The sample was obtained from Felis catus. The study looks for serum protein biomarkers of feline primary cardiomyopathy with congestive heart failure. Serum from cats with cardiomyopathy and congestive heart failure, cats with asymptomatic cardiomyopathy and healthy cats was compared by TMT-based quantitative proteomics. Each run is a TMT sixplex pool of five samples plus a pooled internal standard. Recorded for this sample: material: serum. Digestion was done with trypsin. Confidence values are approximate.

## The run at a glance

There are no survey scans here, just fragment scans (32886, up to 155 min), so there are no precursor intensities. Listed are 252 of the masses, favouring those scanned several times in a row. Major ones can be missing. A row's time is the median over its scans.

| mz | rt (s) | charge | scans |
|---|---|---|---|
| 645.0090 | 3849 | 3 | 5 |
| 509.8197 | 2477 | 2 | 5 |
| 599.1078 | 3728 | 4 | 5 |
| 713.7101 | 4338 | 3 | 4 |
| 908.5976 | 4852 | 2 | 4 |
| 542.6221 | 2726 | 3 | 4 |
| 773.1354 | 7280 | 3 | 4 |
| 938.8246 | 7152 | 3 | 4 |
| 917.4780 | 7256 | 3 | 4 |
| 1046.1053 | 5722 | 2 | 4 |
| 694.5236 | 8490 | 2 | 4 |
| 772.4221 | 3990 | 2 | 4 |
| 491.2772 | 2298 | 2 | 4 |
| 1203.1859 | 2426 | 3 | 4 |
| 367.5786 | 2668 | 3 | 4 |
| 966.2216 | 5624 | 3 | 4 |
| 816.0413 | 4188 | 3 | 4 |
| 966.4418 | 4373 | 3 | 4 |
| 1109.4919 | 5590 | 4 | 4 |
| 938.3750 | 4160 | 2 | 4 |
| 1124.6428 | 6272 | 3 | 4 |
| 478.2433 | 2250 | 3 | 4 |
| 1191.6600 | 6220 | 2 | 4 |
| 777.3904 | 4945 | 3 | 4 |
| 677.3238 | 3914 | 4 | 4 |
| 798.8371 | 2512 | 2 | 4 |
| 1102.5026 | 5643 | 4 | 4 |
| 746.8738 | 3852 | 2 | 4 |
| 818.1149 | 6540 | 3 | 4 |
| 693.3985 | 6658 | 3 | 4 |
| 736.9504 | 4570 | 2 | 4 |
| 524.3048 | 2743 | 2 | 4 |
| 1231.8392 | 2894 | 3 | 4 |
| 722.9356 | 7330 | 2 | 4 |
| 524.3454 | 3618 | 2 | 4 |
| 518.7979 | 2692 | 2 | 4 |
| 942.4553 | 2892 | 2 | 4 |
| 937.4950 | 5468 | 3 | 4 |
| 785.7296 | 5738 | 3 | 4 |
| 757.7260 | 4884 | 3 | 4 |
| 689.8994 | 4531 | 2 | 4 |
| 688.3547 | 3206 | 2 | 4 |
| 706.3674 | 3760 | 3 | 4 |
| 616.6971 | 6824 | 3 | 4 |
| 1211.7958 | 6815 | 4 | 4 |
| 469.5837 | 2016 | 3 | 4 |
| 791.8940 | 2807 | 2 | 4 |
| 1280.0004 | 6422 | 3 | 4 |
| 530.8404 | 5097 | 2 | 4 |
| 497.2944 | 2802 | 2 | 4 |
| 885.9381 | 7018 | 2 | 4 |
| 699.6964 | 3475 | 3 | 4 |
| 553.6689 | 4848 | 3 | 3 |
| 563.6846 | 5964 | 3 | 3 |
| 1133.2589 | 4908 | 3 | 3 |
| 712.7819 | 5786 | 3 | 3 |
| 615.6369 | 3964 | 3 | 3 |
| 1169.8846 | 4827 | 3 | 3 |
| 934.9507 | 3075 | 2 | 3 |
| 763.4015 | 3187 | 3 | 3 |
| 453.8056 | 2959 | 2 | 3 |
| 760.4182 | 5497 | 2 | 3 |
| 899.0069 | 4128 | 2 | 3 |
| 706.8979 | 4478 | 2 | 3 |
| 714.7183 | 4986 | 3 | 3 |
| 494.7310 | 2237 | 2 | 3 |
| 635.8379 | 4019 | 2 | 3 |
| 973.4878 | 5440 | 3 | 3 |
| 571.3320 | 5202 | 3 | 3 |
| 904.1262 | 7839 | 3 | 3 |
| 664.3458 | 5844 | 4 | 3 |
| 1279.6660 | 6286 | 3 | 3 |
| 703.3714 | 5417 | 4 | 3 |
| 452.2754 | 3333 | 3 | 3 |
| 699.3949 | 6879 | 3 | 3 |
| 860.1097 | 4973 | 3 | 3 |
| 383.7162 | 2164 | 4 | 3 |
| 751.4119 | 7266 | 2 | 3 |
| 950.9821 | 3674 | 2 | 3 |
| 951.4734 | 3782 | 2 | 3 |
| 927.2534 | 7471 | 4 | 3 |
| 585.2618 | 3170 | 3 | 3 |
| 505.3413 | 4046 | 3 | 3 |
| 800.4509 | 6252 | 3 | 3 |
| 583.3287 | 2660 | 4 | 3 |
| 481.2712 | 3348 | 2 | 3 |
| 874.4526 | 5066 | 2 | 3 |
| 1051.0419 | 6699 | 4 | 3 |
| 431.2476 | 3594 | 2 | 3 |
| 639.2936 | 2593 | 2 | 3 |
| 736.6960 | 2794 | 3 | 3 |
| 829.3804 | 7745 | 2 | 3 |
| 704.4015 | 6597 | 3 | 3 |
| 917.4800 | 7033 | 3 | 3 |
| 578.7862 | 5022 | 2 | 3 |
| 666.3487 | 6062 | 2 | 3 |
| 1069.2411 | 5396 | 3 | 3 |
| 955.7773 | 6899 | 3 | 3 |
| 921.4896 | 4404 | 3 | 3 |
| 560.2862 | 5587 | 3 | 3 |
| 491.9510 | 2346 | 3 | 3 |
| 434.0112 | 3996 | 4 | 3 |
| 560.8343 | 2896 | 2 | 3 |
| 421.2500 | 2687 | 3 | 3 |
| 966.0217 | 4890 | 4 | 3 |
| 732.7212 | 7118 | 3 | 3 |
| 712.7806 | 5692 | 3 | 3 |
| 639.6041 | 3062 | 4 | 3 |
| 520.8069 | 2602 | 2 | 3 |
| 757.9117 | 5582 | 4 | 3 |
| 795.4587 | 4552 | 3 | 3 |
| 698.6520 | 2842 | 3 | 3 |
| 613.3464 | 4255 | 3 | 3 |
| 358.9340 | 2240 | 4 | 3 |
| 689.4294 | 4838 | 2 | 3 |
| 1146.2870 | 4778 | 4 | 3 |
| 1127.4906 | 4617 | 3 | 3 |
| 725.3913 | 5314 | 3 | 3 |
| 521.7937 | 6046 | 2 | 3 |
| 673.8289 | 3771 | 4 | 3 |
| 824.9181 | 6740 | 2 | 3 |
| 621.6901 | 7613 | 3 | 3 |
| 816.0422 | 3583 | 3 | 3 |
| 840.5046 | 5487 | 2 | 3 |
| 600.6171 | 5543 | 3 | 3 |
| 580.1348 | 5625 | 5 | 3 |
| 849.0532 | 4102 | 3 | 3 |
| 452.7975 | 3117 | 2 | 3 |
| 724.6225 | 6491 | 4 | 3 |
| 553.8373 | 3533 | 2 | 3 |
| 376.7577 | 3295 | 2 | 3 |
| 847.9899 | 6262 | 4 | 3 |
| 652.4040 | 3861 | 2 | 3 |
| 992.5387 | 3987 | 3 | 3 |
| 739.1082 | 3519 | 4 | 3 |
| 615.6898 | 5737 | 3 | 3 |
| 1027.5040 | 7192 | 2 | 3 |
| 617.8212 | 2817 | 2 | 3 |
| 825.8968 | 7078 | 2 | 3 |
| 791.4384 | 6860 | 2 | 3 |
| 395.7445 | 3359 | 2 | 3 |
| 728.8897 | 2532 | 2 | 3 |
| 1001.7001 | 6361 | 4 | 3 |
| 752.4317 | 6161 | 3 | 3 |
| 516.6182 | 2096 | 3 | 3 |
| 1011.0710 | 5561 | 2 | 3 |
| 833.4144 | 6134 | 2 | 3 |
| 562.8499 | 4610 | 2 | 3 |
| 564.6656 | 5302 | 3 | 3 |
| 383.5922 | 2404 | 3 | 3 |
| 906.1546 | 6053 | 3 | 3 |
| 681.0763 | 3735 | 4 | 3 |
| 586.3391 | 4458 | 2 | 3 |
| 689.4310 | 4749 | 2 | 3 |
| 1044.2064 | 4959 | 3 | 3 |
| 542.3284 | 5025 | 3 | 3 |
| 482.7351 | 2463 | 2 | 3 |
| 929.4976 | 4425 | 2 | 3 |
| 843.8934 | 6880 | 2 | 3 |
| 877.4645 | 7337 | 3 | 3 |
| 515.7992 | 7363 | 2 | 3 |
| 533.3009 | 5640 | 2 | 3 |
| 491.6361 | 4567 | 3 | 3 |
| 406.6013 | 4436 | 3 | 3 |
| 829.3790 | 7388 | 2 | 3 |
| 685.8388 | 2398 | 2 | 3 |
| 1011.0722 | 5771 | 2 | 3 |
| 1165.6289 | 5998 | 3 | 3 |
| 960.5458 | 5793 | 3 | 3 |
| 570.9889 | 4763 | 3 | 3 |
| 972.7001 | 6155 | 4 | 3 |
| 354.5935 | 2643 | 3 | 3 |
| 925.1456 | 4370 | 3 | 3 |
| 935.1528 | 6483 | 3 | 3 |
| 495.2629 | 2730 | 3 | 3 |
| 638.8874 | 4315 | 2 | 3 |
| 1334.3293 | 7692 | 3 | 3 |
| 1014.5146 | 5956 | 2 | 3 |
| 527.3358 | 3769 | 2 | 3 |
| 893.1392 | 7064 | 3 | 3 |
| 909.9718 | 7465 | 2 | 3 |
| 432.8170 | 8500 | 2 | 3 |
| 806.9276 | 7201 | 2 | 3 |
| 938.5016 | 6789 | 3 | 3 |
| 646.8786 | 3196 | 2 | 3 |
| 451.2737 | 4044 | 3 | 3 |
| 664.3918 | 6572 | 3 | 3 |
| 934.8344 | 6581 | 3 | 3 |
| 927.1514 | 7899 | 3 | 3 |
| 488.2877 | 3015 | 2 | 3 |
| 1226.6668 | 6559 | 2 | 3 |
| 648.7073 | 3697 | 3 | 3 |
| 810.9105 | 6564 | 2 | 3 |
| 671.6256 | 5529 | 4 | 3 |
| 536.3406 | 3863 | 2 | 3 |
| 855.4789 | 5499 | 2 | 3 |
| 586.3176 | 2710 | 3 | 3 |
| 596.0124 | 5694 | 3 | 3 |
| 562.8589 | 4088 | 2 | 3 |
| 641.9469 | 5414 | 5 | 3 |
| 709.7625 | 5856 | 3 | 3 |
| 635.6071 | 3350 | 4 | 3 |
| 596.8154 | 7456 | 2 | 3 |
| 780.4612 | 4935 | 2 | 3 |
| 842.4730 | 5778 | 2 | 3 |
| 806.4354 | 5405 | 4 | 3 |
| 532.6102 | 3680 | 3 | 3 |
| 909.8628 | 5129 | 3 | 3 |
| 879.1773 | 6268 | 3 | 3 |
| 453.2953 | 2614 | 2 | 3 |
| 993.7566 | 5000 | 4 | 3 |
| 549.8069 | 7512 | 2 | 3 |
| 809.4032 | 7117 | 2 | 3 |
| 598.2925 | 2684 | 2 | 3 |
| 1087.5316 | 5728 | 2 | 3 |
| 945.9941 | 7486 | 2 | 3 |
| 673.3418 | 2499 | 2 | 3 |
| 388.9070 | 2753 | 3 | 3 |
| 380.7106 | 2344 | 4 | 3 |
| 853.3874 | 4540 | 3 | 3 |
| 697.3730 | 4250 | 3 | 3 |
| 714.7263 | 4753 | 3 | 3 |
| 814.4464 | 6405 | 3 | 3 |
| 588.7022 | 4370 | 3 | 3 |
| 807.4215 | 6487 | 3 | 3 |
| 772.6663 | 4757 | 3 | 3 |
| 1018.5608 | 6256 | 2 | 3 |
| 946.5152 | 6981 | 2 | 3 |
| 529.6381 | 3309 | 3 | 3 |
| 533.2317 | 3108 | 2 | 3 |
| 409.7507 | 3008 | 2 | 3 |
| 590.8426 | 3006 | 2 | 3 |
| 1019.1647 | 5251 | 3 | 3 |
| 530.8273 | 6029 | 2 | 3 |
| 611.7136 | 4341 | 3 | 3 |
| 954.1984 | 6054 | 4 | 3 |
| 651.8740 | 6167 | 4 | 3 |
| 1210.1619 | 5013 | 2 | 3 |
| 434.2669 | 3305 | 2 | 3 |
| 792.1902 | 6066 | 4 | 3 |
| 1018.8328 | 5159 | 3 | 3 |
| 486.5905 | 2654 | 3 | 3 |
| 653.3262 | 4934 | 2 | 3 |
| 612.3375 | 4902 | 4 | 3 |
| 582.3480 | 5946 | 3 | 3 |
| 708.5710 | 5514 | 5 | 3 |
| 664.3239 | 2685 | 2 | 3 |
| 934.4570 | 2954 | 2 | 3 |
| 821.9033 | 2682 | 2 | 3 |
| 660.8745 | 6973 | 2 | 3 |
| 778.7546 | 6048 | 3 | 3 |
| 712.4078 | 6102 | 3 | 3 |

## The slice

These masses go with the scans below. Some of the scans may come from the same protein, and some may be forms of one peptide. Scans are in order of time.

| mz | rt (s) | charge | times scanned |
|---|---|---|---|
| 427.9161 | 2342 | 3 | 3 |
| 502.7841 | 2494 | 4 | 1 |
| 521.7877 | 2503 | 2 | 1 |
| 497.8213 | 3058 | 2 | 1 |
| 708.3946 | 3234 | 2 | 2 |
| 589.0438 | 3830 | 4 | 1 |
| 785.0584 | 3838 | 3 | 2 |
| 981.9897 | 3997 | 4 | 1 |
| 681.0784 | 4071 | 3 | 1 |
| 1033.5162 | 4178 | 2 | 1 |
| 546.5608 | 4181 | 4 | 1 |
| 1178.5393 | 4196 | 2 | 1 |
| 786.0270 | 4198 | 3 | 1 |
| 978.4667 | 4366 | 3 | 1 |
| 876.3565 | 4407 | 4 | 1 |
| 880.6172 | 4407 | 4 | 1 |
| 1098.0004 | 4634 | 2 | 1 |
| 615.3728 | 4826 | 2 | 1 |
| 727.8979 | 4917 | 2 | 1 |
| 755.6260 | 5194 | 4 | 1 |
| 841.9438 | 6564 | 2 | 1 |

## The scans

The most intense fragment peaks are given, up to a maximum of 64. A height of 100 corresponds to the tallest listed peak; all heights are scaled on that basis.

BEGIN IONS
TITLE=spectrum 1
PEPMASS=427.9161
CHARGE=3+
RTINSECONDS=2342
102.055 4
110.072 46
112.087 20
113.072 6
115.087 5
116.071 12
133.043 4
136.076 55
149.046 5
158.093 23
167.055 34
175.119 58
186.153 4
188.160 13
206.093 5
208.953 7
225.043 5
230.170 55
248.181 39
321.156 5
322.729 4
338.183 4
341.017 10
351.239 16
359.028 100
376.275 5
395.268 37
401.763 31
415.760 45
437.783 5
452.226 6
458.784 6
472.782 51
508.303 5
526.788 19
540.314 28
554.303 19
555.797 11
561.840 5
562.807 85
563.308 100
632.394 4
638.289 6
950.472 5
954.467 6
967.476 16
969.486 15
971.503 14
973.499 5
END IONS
Peak identities:
- y_1, 175.119
- y_2, 338.183
- y_3, 452.226
- y_5, 638.289
- b_2^2+, 322.729
- b_3^2+, 351.239
- b_4^2+, 415.760
- b_5^2+, 472.782
- y_1-NH3, 158.093
- y_2-NH3, 321.156
- imm E, 102.055
- imm R-NH3, 112.087
- imm Y, 136.076
- tag ion, 230.170
Proposed sequence: (tmt)-GK(tmt)GENYR - near certain, 98%
Protein: Plasminogen (PLG, A0ABI7ZLQ3)

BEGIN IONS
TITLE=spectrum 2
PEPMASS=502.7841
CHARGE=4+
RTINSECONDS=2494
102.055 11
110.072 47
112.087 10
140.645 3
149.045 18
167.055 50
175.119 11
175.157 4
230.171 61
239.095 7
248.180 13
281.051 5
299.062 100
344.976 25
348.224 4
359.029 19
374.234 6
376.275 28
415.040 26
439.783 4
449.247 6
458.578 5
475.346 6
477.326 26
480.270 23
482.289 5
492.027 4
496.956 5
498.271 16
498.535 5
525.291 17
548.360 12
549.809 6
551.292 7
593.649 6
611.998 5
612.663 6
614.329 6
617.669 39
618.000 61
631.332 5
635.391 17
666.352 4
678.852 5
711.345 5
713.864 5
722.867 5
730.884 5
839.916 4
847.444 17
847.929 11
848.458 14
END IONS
Peak identities:
- y_1, 376.275
- y_2, 477.326
- y_3, 548.360
- y_4, 635.391
- y_7^2+, 525.291
- y_9^2+, 631.332
- y_10^2+, 711.345
- b_2^2+, 374.234
- b_4^2+, 480.270
- b_7^3+, 458.578
- b_8^2+, 730.884
- b_5-NH3^2+, 549.809
- b_6-NH3^2+, 614.329
- b_7-NH3^2+, 678.852
- precursor-H2O^4+, 498.271
- imm E, 102.055
- imm R-NH3, 112.087
- tag ion, 230.171
Proposed sequence: (tmt)-K(tmt)C(cam)PDREESATK(tmt) - near certain, 99%
Protein: Plasminogen (PLG, A0ABI7ZLQ3)

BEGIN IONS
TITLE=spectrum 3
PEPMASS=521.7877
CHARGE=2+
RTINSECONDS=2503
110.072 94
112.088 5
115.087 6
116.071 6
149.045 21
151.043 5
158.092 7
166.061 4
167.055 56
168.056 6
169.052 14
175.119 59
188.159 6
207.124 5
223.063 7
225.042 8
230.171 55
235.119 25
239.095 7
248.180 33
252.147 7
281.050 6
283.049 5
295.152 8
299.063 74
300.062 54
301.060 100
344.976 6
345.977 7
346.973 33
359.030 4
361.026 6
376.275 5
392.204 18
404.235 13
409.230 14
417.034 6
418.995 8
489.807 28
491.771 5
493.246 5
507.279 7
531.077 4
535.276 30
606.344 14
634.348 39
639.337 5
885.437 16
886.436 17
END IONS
Peak identities:
- y_1, 175.119
- y_3, 409.230
- y_5, 639.337
- b_2, 404.235
- b_3, 535.276
- b_4, 634.348
- y_1-NH3, 158.092
- y_2-NH3, 295.152
- y_3-NH3, 392.204
- a_3, 507.279
- imm H, 110.072
- imm R-NH3, 112.088
- tag ion, 230.171
Proposed sequence: (tmt)-SSMVPHR - very likely, 85%
Protein: Plasminogen (PLG, A0ABI7ZLQ3)

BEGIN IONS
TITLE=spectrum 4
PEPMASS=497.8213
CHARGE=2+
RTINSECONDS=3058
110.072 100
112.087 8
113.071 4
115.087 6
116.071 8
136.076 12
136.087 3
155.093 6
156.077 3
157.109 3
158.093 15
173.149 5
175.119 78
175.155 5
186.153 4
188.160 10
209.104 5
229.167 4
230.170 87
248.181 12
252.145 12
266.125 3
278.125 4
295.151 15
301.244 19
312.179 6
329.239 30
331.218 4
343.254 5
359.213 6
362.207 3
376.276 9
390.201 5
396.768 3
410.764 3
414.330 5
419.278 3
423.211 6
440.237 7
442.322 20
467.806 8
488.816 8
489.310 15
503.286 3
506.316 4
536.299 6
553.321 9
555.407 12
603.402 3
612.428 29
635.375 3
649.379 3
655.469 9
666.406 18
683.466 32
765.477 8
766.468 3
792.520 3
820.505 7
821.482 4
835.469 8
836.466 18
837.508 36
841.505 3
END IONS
Peak identities:
- y_1, 175.119
- y_2, 312.179
- y_4, 440.237
- y_5, 553.321
- y_6, 666.406
- b_1, 329.239
- b_2, 442.322
- b_3, 555.407
- b_4, 612.428
- b_5, 683.466
- b_6^2+, 410.764
- y_1-H2O, 157.109
- y_1-NH3, 158.093
- y_2-NH3, 295.151
- y_4-NH3, 423.211
- y_5-NH3, 536.299
- y_6-NH3, 649.379
- a_1, 301.244
- a_2, 414.330
- a_5, 655.469
- precursor-H2O^2+, 488.816
- precursor-NH3^2+, 489.310
- internal-AH, 209.104
- internal-GAH, 266.125
- imm H, 110.072
- imm R-NH3, 112.087
- tag ion, 230.170
Proposed sequence: (tmt)-VILGAHR - near certain, 99%
Protein: Plasminogen (PLG, A0ABI7ZLQ3)

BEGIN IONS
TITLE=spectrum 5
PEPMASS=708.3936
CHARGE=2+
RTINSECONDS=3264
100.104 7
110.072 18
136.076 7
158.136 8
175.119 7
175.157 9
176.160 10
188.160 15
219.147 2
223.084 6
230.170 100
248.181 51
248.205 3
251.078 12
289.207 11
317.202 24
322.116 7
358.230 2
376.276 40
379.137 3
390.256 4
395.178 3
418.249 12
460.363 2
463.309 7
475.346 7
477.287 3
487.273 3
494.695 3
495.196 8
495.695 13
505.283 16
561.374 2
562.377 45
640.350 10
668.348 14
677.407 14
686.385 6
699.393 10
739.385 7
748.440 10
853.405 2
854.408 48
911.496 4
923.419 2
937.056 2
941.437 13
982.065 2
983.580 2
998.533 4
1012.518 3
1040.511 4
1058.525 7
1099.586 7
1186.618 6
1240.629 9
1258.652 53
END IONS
Peak identities:
- y_1, 376.276
- y_2, 475.346
- y_3, 562.377
- y_4, 677.407
- y_5, 748.440
- y_6, 911.496
- y_7, 998.533
- y_8, 1099.586
- b_1, 317.202
- b_2, 418.249
- b_3, 505.283
- b_4, 668.348
- b_5, 739.385
- b_6, 854.408
- b_7, 941.437
- b_8, 1040.511
- b_3-H2O, 487.273
- b_7-H2O, 923.419
- a_1, 289.207
- a_2, 390.256
- a_3, 477.287
- a_4, 640.350
- a_8, 1012.518
- precursor-H2O^2+, 699.393
- imm Y, 136.076
- tag ion, 230.170
Proposed sequence: (tmt)-STSYADSVK(tmt) - near certain, 99%
Protein: Ig-like domain-containing protein (A0ABI7Y3T5)

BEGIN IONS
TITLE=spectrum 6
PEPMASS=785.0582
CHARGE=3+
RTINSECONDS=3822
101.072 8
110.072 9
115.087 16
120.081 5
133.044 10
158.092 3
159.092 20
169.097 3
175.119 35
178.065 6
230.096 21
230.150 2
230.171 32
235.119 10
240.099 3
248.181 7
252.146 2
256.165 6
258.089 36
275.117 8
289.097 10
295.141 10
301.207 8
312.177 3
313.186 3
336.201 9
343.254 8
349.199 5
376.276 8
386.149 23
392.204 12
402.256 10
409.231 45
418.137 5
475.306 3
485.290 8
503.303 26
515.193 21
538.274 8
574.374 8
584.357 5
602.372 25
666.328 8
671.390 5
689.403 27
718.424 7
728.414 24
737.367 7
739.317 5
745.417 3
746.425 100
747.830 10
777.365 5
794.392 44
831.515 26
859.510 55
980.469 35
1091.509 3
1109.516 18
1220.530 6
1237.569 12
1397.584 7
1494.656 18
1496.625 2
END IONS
Peak identities:
- y_1, 175.119
- y_2, 312.177
- y_3, 409.231
- y_4, 538.274
- y_5, 666.328
- y_6, 737.367
- y_7, 794.392
- y_8, 980.469
- y_9, 1109.516
- y_10, 1237.569
- y_12, 1494.656
- y_12^2+, 747.830
- b_1, 301.207
- b_2, 402.256
- b_3, 503.303
- b_4, 602.372
- b_5, 689.403
- b_6, 746.425
- b_7, 859.510
- y_1-NH3, 158.092
- y_3-NH3, 392.204
- y_7-NH3, 777.365
- y_9-H2O, 1091.509
- y_12-NH3^2+, 739.317
- b_3-H2O, 485.290
- b_4-H2O, 584.357
- b_5-H2O, 671.390
- b_6-H2O, 728.414
- a_3, 475.306
- a_4, 574.374
- a_6, 718.424
- a_7, 831.515
- internal-PC(cam)-CO, 230.096
- internal-PH, 235.119
- internal-PC(cam), 258.089
- internal-C(cam)Q, 289.097
- internal-PC(cam)Q, 386.149
- internal-C(cam)QE, 418.137
- internal-PC(cam)QE, 515.193
- imm Q, 101.072
- imm H, 110.072
- imm C(cam), 133.044
- imm W, 159.092
- tag ion, 230.171
Proposed sequence: (tmt)-ATTVSGIPC(cam)QEWGAQEPHR - near certain, 99%
Protein: Plasminogen (PLG, A0ABI7ZLQ3)

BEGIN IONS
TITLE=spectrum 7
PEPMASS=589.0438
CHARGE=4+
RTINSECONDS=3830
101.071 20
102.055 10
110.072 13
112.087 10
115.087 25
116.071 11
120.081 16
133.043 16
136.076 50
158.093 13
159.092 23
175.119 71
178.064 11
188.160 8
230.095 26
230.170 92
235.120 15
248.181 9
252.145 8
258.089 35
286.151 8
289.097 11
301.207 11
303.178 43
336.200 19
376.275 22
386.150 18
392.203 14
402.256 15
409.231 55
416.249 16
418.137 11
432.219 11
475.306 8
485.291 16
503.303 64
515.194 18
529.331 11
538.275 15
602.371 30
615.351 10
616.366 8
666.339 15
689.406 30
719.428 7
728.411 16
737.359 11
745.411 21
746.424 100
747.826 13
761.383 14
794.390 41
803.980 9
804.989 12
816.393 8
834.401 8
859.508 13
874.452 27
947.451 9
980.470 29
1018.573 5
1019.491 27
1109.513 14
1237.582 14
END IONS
The same neutral mass as scan 6, in a different charge state and at about the same time. Recurring here: that scan's y_3, y_4, y_5, y_7, y_8, y_9, y_10 and y_12^2+.
Peak identities:
- y_1, 175.119
- y_3, 409.231
- y_4, 538.275
- y_5, 666.339
- y_7, 794.390
- y_8, 980.470
- y_9, 1109.513
- y_10, 1237.582
- y_12^2+, 747.826
- b_1, 301.207
- b_2, 402.256
- b_3, 503.303
- b_4, 602.371
- b_5, 689.406
- b_6, 746.424
- b_7, 859.508
- y_1-NH3, 158.093
- y_3-NH3, 392.203
- b_3-H2O, 485.291
- b_6-H2O, 728.411
- a_3, 475.306
- internal-PC(cam)-CO, 230.095
- internal-PH, 235.120
- internal-PC(cam), 258.089
- internal-C(cam)Q, 289.097
- internal-PC(cam)Q, 386.150
- internal-C(cam)QE, 418.137
- internal-PC(cam)QE, 515.194
- imm Q, 101.071
- imm E, 102.055
- imm H, 110.072
- imm R-NH3, 112.087
- imm C(cam), 133.043
- imm W, 159.092
- tag ion, 230.170
Proposed sequence: (tmt)-ATTVSGIPC(cam)QEWGAQEPHR - near certain, 99%
Protein: Plasminogen (PLG, A0ABI7ZLQ3)
Probable co-eluting peptide: (tmt)-WLSEEQR/2 at m/z 588.82, with y_2 303.178, y_3 432.219, b_2 529.331, b_3 616.366, b_4 745.411, y_6 761.383, b_5 874.452

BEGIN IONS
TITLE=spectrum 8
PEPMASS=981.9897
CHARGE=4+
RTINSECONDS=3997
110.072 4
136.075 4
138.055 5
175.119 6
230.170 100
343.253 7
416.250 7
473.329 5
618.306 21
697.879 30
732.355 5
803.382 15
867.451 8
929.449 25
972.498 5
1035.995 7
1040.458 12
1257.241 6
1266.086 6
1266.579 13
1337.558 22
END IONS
Peak identities:
- y_1, 175.119
- y_8, 1040.458
- y_11, 1337.558
- y_13^2+, 929.449
- y_19^2+, 1266.086
- b_1, 416.250
- b_3, 618.306
- b_4, 732.355
- b_5, 803.382
- b_8^2+, 697.879
- imm H, 110.072
- imm Y, 136.075
- tag ion, 230.170
- y_19^2+ iso1, 1266.579
Proposed sequence: (tmt)-WSDNAPHK(tmt)PNYSPDK(tmt)YPAEGLEENYC(cam)R - very likely, 90%
Protein: Plasminogen (PLG, A0ABI7ZLQ3)

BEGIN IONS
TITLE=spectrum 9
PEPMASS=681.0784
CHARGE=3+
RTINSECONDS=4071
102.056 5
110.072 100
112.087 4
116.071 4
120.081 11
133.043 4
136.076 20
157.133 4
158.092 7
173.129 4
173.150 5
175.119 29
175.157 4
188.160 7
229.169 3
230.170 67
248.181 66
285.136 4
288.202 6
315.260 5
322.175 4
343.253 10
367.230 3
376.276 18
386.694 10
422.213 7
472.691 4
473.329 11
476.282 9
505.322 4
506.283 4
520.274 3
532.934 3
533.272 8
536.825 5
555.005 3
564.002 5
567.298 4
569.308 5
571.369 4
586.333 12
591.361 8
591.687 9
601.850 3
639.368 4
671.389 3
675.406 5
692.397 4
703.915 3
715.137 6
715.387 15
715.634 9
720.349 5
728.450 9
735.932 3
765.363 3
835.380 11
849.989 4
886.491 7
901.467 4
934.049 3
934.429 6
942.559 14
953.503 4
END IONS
Peak identities:
- y_1, 175.119
- y_2, 288.202
- y_6, 586.333
- y_13^2+, 735.932
- y_15^2+, 849.989
- b_1, 343.253
- b_3, 571.369
- b_7, 886.491
- b_10^2+, 728.450
- b_15^2+, 934.049
- y_1-NH3, 158.092
- y_6-NH3, 569.308
- a_1, 315.260
- precursor-NH3^3+, 675.406
- imm E, 102.056
- imm R-NH3, 112.087
- tag ion, 230.170
Proposed sequence: (tmt)-LVESGGNLVK(tmt)PGGSLR - likely, 70%
Protein: Ig-like domain-containing protein (A0ABI7Y3T5), if the peptide is right

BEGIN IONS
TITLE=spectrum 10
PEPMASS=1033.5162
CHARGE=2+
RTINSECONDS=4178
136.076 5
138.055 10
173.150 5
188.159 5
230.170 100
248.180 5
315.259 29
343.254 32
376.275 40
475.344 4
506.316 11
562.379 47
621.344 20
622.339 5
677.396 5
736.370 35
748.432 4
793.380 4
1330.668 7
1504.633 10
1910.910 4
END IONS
Compared with scan 5, the neutral mass is about 650.25 Da heavier. Recurring here: scan 5's y_1, y_2, y_3, y_4 and y_5.
Peak identities:
- y_1, 376.275
- y_2, 475.344
- y_3, 562.379
- y_4, 677.396
- y_5, 748.432
- y_11, 1330.668
- b_1, 343.254
- b_2, 506.316
- b_3, 621.344
- b_4, 736.370
- a_1, 315.259
- imm Y, 136.076
- tag ion, 230.170
Proposed sequence: (tmt)-IYDDGSSTSYADSVK(tmt) - near certain, 99%
Protein: Ig-like domain-containing protein (A0ABI7Y3T5)

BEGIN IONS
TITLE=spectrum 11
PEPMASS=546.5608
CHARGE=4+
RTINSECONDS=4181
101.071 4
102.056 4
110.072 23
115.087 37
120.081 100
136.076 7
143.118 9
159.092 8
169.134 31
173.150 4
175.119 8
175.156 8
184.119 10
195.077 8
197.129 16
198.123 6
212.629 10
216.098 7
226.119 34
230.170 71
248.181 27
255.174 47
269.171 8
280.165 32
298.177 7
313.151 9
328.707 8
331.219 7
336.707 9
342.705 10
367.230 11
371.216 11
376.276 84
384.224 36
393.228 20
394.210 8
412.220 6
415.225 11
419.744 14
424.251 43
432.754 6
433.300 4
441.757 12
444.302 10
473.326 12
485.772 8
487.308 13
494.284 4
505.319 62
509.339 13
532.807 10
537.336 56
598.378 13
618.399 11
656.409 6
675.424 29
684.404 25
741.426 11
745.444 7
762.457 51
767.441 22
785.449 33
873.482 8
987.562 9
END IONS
Peak identities:
- y_1, 376.276
- y_2, 505.319
- y_3, 618.399
- y_4, 675.424
- y_5, 762.457
- y_7, 987.562
- y_7^2+, 494.284
- b_1, 367.230
- b_1^2+, 184.119
- b_2, 424.251
- b_2^2+, 212.629
- b_3, 537.336
- b_3^2+, 269.171
- b_4, 684.404
- b_4^2+, 342.705
- b_5, 785.449
- b_5^2+, 393.228
- b_6^2+, 441.757
- y_2-H2O, 487.308
- y_6-NH3, 873.482
- y_7-NH3^2+, 485.772
- b_5-H2O, 767.441
- b_5-H2O^2+, 384.224
- b_6-H2O^2+, 432.754
- b_8-H2O^2+, 532.807
- a_3, 509.339
- a_4, 656.409
- internal-PV-CO, 169.134
- internal-PV, 197.129
- internal-PQ-CO, 198.123
- internal-TN, 216.098
- internal-PQ, 226.119
- internal-TPV-H2O, 280.165
- internal-TPV, 298.177
- internal-TNP, 313.151
- internal-PVTN, 412.220
- imm Q, 101.071
- imm E, 102.056
- imm H, 110.072
- imm F, 120.081
- tag ion, 230.170
Proposed sequence: (tmt)-HGIFTPVTNPQSGLEK(tmt) - near certain, 99%
Protein: Plasminogen (PLG, A0ABI7ZLQ3)

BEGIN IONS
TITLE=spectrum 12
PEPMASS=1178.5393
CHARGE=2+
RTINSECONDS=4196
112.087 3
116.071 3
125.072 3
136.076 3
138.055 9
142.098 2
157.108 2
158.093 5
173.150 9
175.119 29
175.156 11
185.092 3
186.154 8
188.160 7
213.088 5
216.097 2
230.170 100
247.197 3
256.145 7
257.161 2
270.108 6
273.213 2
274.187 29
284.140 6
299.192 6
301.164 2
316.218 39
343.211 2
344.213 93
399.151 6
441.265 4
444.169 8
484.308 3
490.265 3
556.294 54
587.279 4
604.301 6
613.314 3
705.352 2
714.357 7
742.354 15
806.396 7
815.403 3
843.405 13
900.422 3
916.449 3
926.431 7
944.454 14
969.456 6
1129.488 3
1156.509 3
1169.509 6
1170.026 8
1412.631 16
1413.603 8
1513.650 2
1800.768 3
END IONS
Peak identities:
- y_1, 175.119
- y_2, 274.187
- y_4, 490.265
- y_5, 604.301
- y_6, 705.352
- y_7, 806.396
- y_8, 969.456
- y_9, 1129.488
- y_11, 1412.631
- y_12, 1513.650
- y_15, 1800.768
- b_1, 344.213
- b_2, 441.265
- b_3, 556.294
- b_4, 613.314
- b_5, 742.354
- b_6, 843.405
- b_7, 944.454
- y_1-H2O, 157.108
- y_1-NH3, 158.093
- y_2-NH3, 257.161
- y_5-NH3, 587.279
- b_7-H2O, 926.431
- a_1, 316.218
- a_5, 714.357
- precursor-NH3^2+, 1170.026
- internal-PD-CO, 185.092
- internal-PD, 213.088
- internal-TN, 216.097
- internal-PW-CO, 256.145
- internal-PDG, 270.108
- internal-PW, 284.140
- internal-PDGE, 399.151
- internal-PWC(cam), 444.169
- imm R-NH3, 112.087
- imm Y, 136.076
- tag ion, 230.170
Proposed sequence: (tmt)-NPDGETTPWC(cam)YTTNSEVR - near certain, 99%
Protein: Plasminogen (PLG, A0ABI7ZLQ3)

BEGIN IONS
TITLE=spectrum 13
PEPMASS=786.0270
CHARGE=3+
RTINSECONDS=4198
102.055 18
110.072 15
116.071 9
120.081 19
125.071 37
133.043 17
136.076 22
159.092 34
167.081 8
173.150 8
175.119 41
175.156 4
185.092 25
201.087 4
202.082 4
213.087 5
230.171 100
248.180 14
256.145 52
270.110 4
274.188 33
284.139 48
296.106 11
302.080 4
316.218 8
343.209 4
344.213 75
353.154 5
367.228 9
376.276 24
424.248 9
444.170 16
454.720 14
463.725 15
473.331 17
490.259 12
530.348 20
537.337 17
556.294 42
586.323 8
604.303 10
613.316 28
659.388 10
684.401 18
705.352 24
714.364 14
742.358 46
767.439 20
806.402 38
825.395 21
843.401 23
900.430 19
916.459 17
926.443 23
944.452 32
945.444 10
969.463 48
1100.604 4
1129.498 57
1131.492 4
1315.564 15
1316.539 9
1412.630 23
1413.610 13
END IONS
The same neutral mass as scan 12, at another charge and at about the same time. Recurring here: that scan's y_2, y_4, y_5, y_6, y_7, y_8, y_9 and y_11.
Peak identities:
- y_1, 175.119
- y_2, 274.188
- y_4, 490.259
- y_5, 604.303
- y_6, 705.352
- y_7, 806.402
- y_8, 969.463
- y_9, 1129.498
- y_10, 1315.564
- y_11, 1412.630
- b_1, 344.213
- b_3, 556.294
- b_4, 613.316
- b_5, 742.358
- b_6, 843.401
- b_7, 944.452
- b_6-H2O, 825.395
- b_7-H2O, 926.443
- a_1, 316.218
- a_5, 714.364
- a_7, 916.459
- internal-PD-CO, 185.092
- internal-NS, 202.082
- internal-PD, 213.087
- internal-PW-CO, 256.145
- internal-PDG, 270.110
- internal-PW, 284.139
- internal-PWC(cam), 444.170
- imm E, 102.055
- imm C(cam), 133.043
- imm Y, 136.076
- imm W, 159.092
- tag ion, 230.171
Proposed sequence: (tmt)-NPDGETTPWC(cam)YTTNSEVR - near certain, 99%
Protein: Plasminogen (PLG, A0ABI7ZLQ3)

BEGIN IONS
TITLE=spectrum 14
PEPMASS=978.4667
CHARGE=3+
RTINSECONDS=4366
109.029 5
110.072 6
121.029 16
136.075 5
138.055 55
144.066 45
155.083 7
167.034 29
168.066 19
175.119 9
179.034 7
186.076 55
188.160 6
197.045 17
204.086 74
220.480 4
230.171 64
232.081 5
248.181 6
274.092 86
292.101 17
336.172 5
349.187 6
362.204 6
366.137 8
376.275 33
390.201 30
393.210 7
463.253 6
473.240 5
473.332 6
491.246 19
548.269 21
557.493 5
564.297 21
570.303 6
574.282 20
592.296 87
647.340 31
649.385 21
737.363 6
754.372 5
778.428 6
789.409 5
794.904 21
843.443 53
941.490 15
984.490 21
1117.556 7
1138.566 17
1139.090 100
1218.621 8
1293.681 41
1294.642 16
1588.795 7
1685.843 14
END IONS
Peak identities:
- y_1, 376.275
- y_3, 649.385
- y_4, 778.428
- y_5, 941.490
- y_7^2+, 570.303
- y_9, 1293.681
- y_9^2+, 647.340
- y_12, 1588.795
- y_12^2+, 794.904
- y_13^2+, 843.443
- b_1, 390.201
- b_2, 491.246
- b_3, 592.296
- b_7, 984.490
- b_9, 1138.566
- b_2-H2O, 473.240
- b_3-H2O, 574.282
- a_1, 362.204
- a_2, 463.253
- a_3, 564.297
- HexNAc fragment oxonium, 138.055
- HexNAc fragment oxonium, 144.066
- HexNAc-2H2O oxonium, 168.066
- HexNAc-H2O oxonium, 186.076
- HexNAc oxonium, 204.086
- NeuAc-H2O oxonium, 274.092
- NeuAc oxonium, 292.101
- HexHexNAc oxonium, 366.137
- Y0^2+, 1139.090
- internal-TPPP, 393.210
- imm Y, 136.075
- tag ion, 230.171
Proposed sequence: (tmt)-C(cam)TTPPPTPGPTYEC(cam)LK(tmt) and O-linked sugar of composition HexNAc1Hex1NeuAc1 (+656.228 Da), position not fixed by the fragments - very likely, 90%
Protein: Plasminogen (PLG, A0ABI7ZLQ3)

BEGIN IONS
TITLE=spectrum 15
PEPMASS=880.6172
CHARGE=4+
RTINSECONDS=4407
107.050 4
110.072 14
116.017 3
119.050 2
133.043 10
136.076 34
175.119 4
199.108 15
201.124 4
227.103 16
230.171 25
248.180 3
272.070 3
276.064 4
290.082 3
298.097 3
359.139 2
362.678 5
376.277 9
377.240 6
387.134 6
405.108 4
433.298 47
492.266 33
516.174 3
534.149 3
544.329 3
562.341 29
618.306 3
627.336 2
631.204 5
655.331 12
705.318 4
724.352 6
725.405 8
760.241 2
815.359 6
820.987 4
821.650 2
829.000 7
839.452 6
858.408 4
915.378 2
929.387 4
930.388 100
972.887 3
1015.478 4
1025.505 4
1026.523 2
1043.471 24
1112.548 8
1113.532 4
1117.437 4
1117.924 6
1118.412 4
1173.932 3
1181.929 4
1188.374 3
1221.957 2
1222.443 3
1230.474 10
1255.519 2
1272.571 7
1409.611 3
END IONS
Peak identities:
- y_1, 376.277
- y_2, 433.298
- y_3, 562.341
- y_4, 725.405
- y_5, 839.452
- y_7, 1025.505
- y_8, 1112.548
- y_9, 1272.571
- y_10, 1409.611
- y_10^2+, 705.318
- y_13^2+, 915.378
- y_14^2+, 972.887
- y_16^2+, 1117.437
- b_1, 377.240
- b_2, 492.266
- b_3, 655.331
- b_4, 815.359
- b_5, 930.388
- b_6, 1043.471
- y_3-H2O, 544.329
- a_3, 627.336
- a_6, 1015.478
- internal-EC(cam)-H2O, 272.070
- internal-C(cam)D, 276.064
- internal-EC(cam), 290.082
- internal-HC(cam), 298.097
- internal-C(cam)ED, 405.108
- internal-EC(cam)ED, 534.149
- imm H, 110.072
- imm C(cam), 133.043
- imm Y, 136.076
- tag ion, 230.171
Proposed sequence: (tmt)-FDYC(cam)DIP(ox)EC(cam)EDEC(cam)MHC(cam)SGENYEGK(tmt) selected as M+1 - likely, 80%; or (tmt)-FDYC(cam)DIPEC(cam)EDEC(cam)M(ox)HC(cam)SGENYEGK(tmt) selected as M+1 - long shot, 10%
The peaks do not settle the modification site.
Protein: Plasminogen (PLG, A0ABI7ZLQ3)

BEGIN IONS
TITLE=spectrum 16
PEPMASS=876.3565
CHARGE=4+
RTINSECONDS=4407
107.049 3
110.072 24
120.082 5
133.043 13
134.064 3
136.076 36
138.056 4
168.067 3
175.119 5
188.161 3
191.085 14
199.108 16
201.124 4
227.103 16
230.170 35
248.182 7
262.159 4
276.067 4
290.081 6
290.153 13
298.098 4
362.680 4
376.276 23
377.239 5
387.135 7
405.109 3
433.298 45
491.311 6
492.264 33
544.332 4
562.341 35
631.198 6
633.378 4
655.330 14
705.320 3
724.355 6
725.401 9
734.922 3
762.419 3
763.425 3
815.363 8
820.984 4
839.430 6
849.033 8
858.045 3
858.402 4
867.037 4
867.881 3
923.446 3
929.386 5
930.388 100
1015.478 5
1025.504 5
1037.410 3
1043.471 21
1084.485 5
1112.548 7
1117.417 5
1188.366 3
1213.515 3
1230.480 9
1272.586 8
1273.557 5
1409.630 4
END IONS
Peak identities:
- y_1, 376.276
- y_2, 433.298
- y_3, 562.341
- y_4, 725.401
- y_7, 1025.504
- y_8, 1112.548
- y_9, 1272.586
- y_10, 1409.630
- y_10^2+, 705.320
- y_15^2+, 1037.410
- y_16^2+, 1117.417
- y_18^2+, 1230.480
- b_1, 377.239
- b_2, 492.264
- b_3, 655.330
- b_4, 815.363
- b_5, 930.388
- b_6, 1043.471
- y_3-H2O, 544.332
- a_6, 1015.478
- internal-PE-CO, 199.108
- internal-PE, 227.103
- internal-C(cam)D, 276.067
- internal-EC(cam), 290.081
- internal-HC(cam), 298.098
- internal-PEC(cam), 387.135
- internal-C(cam)ED, 405.109
- imm H, 110.072
- imm F, 120.082
- imm C(cam), 133.043
- imm Y, 136.076
- tag ion, 230.170
Proposed sequence: (tmt)-FDYC(cam)DIPEC(cam)EDEC(cam)MHC(cam)SGENYEGK(tmt) - near certain, 99%
Protein: Plasminogen (PLG, A0ABI7ZLQ3)

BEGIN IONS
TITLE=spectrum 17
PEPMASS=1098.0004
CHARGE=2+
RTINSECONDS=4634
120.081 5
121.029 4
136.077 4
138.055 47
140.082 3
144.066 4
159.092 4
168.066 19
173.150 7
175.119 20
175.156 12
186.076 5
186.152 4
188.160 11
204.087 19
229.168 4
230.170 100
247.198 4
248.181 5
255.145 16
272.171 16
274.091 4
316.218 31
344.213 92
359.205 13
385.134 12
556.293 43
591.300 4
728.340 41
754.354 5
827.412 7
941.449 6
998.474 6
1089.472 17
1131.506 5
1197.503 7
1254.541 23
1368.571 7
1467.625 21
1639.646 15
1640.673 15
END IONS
Peak identities:
- y_1, 175.119
- y_2, 272.171
- y_3, 359.205
- y_6, 754.354
- y_10, 1254.541
- y_11, 1368.571
- b_1, 344.213
- b_3, 556.293
- b_5, 728.340
- b_6, 827.412
- b_7, 941.449
- b_8, 998.474
- y_2-NH3, 255.145
- a_1, 316.218
- precursor-NH3^2+, 1089.472
- internal-PDGD, 385.134
- imm Y, 136.077
- imm W, 159.092
- tag ion, 230.170
Proposed sequence: (tmt)-NPDGDVNGPWC(cam)YTMSPR - near certain, 99%
Protein: Plasminogen (PLG, A0ABI7ZLQ3)

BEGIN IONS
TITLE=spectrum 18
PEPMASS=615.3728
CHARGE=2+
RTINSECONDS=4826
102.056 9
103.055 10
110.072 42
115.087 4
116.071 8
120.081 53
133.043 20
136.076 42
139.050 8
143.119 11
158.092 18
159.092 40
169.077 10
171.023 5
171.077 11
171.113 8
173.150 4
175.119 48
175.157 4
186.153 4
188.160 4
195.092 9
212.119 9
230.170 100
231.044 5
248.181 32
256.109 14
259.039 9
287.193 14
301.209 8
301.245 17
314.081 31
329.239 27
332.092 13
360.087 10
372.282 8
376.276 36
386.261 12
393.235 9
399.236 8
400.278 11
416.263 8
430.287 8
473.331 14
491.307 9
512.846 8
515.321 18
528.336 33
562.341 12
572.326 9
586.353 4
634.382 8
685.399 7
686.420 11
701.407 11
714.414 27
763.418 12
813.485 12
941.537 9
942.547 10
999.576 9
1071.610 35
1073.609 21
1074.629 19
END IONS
Peak identities:
- y_1, 175.119
- y_4, 416.263
- y_6, 701.407
- b_1, 301.209
- b_2, 400.278
- b_4, 528.336
- b_6, 813.485
- b_8, 941.537
- y_1-NH3, 158.092
- y_4-NH3, 399.236
- a_2, 372.282
- imm E, 102.056
- tag ion, 230.170
- b_8 iso1, 942.547
Proposed sequence: (tmt)-AVGAERGALR selected as M+1 - near certain, 99%
Protein: Complement factor D (MPP2, A0ABI8A755)

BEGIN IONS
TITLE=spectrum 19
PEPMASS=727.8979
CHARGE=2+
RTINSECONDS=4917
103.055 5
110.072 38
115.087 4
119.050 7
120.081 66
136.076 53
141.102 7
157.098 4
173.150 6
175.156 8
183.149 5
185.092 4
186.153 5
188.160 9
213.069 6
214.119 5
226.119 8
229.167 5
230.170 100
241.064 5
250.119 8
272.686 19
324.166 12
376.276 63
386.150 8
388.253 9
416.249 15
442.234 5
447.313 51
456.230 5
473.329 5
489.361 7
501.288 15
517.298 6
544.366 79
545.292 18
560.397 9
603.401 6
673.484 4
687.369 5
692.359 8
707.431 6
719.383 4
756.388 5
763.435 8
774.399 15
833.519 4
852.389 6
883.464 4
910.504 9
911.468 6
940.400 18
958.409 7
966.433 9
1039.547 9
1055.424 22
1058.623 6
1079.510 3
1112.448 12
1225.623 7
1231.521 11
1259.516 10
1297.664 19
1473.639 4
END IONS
Peak identities:
- y_1, 376.276
- y_2, 489.361
- y_3, 603.401
- y_4, 763.435
- y_5, 910.504
- y_6, 1039.547
- b_1, 416.249
- b_2, 545.292
- b_3, 692.359
- b_4, 852.389
- b_5, 966.433
- b_6, 1079.510
- a_1, 388.253
- a_2, 517.298
- precursor-NH3^2+, 719.383
- imm F, 120.081
- tag ion, 230.170
Proposed sequence: (tmt)-WEFC(cam)NLK(tmt) - near certain, 99%
Protein: Plasminogen (PLG, A0ABI7ZLQ3)

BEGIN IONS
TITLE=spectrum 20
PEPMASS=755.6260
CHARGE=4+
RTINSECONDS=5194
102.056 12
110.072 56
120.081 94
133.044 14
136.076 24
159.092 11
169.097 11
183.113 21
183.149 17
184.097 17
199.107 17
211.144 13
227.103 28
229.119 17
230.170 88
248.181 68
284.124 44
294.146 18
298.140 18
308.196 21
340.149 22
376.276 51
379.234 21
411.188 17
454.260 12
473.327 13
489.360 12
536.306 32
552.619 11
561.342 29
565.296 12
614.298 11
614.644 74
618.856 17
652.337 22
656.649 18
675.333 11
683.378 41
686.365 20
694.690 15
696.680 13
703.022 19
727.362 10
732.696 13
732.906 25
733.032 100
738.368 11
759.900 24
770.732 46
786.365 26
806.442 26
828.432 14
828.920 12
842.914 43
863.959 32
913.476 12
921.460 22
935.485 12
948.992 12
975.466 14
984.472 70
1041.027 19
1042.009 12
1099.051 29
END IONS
Peak identities: no ion series assigned
Proposed sequence: not identified

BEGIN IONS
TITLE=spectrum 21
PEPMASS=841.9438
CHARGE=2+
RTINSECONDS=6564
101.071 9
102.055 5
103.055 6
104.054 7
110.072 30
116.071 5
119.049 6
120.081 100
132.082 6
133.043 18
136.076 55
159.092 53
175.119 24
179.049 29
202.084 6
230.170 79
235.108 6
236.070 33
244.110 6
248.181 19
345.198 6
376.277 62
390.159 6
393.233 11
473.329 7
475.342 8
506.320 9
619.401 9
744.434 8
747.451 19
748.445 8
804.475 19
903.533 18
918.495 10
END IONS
Peak identities:
- y_1, 179.049
- y_2, 236.070
- b_1, 393.233
- b_2, 506.320
- b_3, 619.401
- b_4, 747.451
- b_5, 804.475
- b_6, 903.533
- imm Q, 101.071
- imm C(cam), 133.043
- imm Y, 136.076
- imm W, 159.092
- tag ion, 230.170
Proposed sequence: (tmt)-YILQGVTSWGLGC(cam) - near certain, 99%
Protein: Plasminogen (PLG, A0ABI7ZLQ3)

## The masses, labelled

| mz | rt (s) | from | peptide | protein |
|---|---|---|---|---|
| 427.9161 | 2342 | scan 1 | (tmt)-GK(tmt)GENYR | PLG |
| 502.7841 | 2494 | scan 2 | (tmt)-K(tmt)C(cam)PDREESATK(tmt) | PLG |
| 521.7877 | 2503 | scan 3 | (tmt)-SSMVPHR | PLG |
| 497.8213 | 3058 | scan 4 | (tmt)-VILGAHR | PLG |
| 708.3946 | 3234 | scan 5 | (tmt)-STSYADSVK(tmt) | Ig-like domain-containing protein (A0ABI7Y3T5) |
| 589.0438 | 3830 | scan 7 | (tmt)-ATTVSGIPC(cam)QEWGAQEPHR | PLG |
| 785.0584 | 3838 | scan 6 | (tmt)-ATTVSGIPC(cam)QEWGAQEPHR | PLG |
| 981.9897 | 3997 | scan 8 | (tmt)-WSDNAPHK(tmt)PNYSPDK(tmt)YPAEGLEENYC(cam)R | PLG |
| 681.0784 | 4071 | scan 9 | (tmt)-LVESGGNLVK(tmt)PGGSLR (uncertain) | Ig-like domain-containing protein (A0ABI7Y3T5), if the peptide is right |
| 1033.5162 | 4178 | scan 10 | (tmt)-IYDDGSSTSYADSVK(tmt) | Ig-like domain-containing protein (A0ABI7Y3T5) |
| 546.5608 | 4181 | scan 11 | (tmt)-HGIFTPVTNPQSGLEK(tmt) | PLG |
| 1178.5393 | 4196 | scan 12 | (tmt)-NPDGETTPWC(cam)YTTNSEVR | PLG |
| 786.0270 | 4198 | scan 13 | (tmt)-NPDGETTPWC(cam)YTTNSEVR | PLG |
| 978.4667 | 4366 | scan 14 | (tmt)-C(cam)TTPPPTPGPTYEC(cam)LK(tmt), carrying O-linked sugar of composition HexNAc1Hex1NeuAc1 (+656.228 Da) at an undetermined site | PLG |
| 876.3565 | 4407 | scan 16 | (tmt)-FDYC(cam)DIPEC(cam)EDEC(cam)MHC(cam)SGENYEGK(tmt) | PLG |
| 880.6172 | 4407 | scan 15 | (tmt)-FDYC(cam)DIP(ox)EC(cam)EDEC(cam)MHC(cam)SGENYEGK(tmt) selected as M+1 (site uncertain) | PLG |
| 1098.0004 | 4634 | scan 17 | (tmt)-NPDGDVNGPWC(cam)YTMSPR | PLG |
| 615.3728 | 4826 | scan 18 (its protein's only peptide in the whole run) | (tmt)-AVGAERGALR selected as M+1 | MPP2 (rests on one peptide) |
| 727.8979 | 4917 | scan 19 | (tmt)-WEFC(cam)NLK(tmt) | PLG |
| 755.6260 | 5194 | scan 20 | unassigned | - |
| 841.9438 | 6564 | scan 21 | (tmt)-YILQGVTSWGLGC(cam) | PLG |

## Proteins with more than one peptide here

- Scans 1, 2, 3, 4, 6, 7, 8, 11, 12, 13, 14, 15, 16, 17, 19 and 21: 13 peptides of Plasminogen (PLG, A0ABI7ZLQ3). These scans cover residues 127-153, 173-196, 262-284, 326-343, 404-410, 448-465, 496-530, 535-551, 637-643 and 774-786 of its 812 residues.
- Scans 5 and 10: 2 peptides of Ig-like domain-containing protein (A0ABI7Y3T5). These scans cover residues 41-55 of its 142 residues. Scan 9 may belong here too.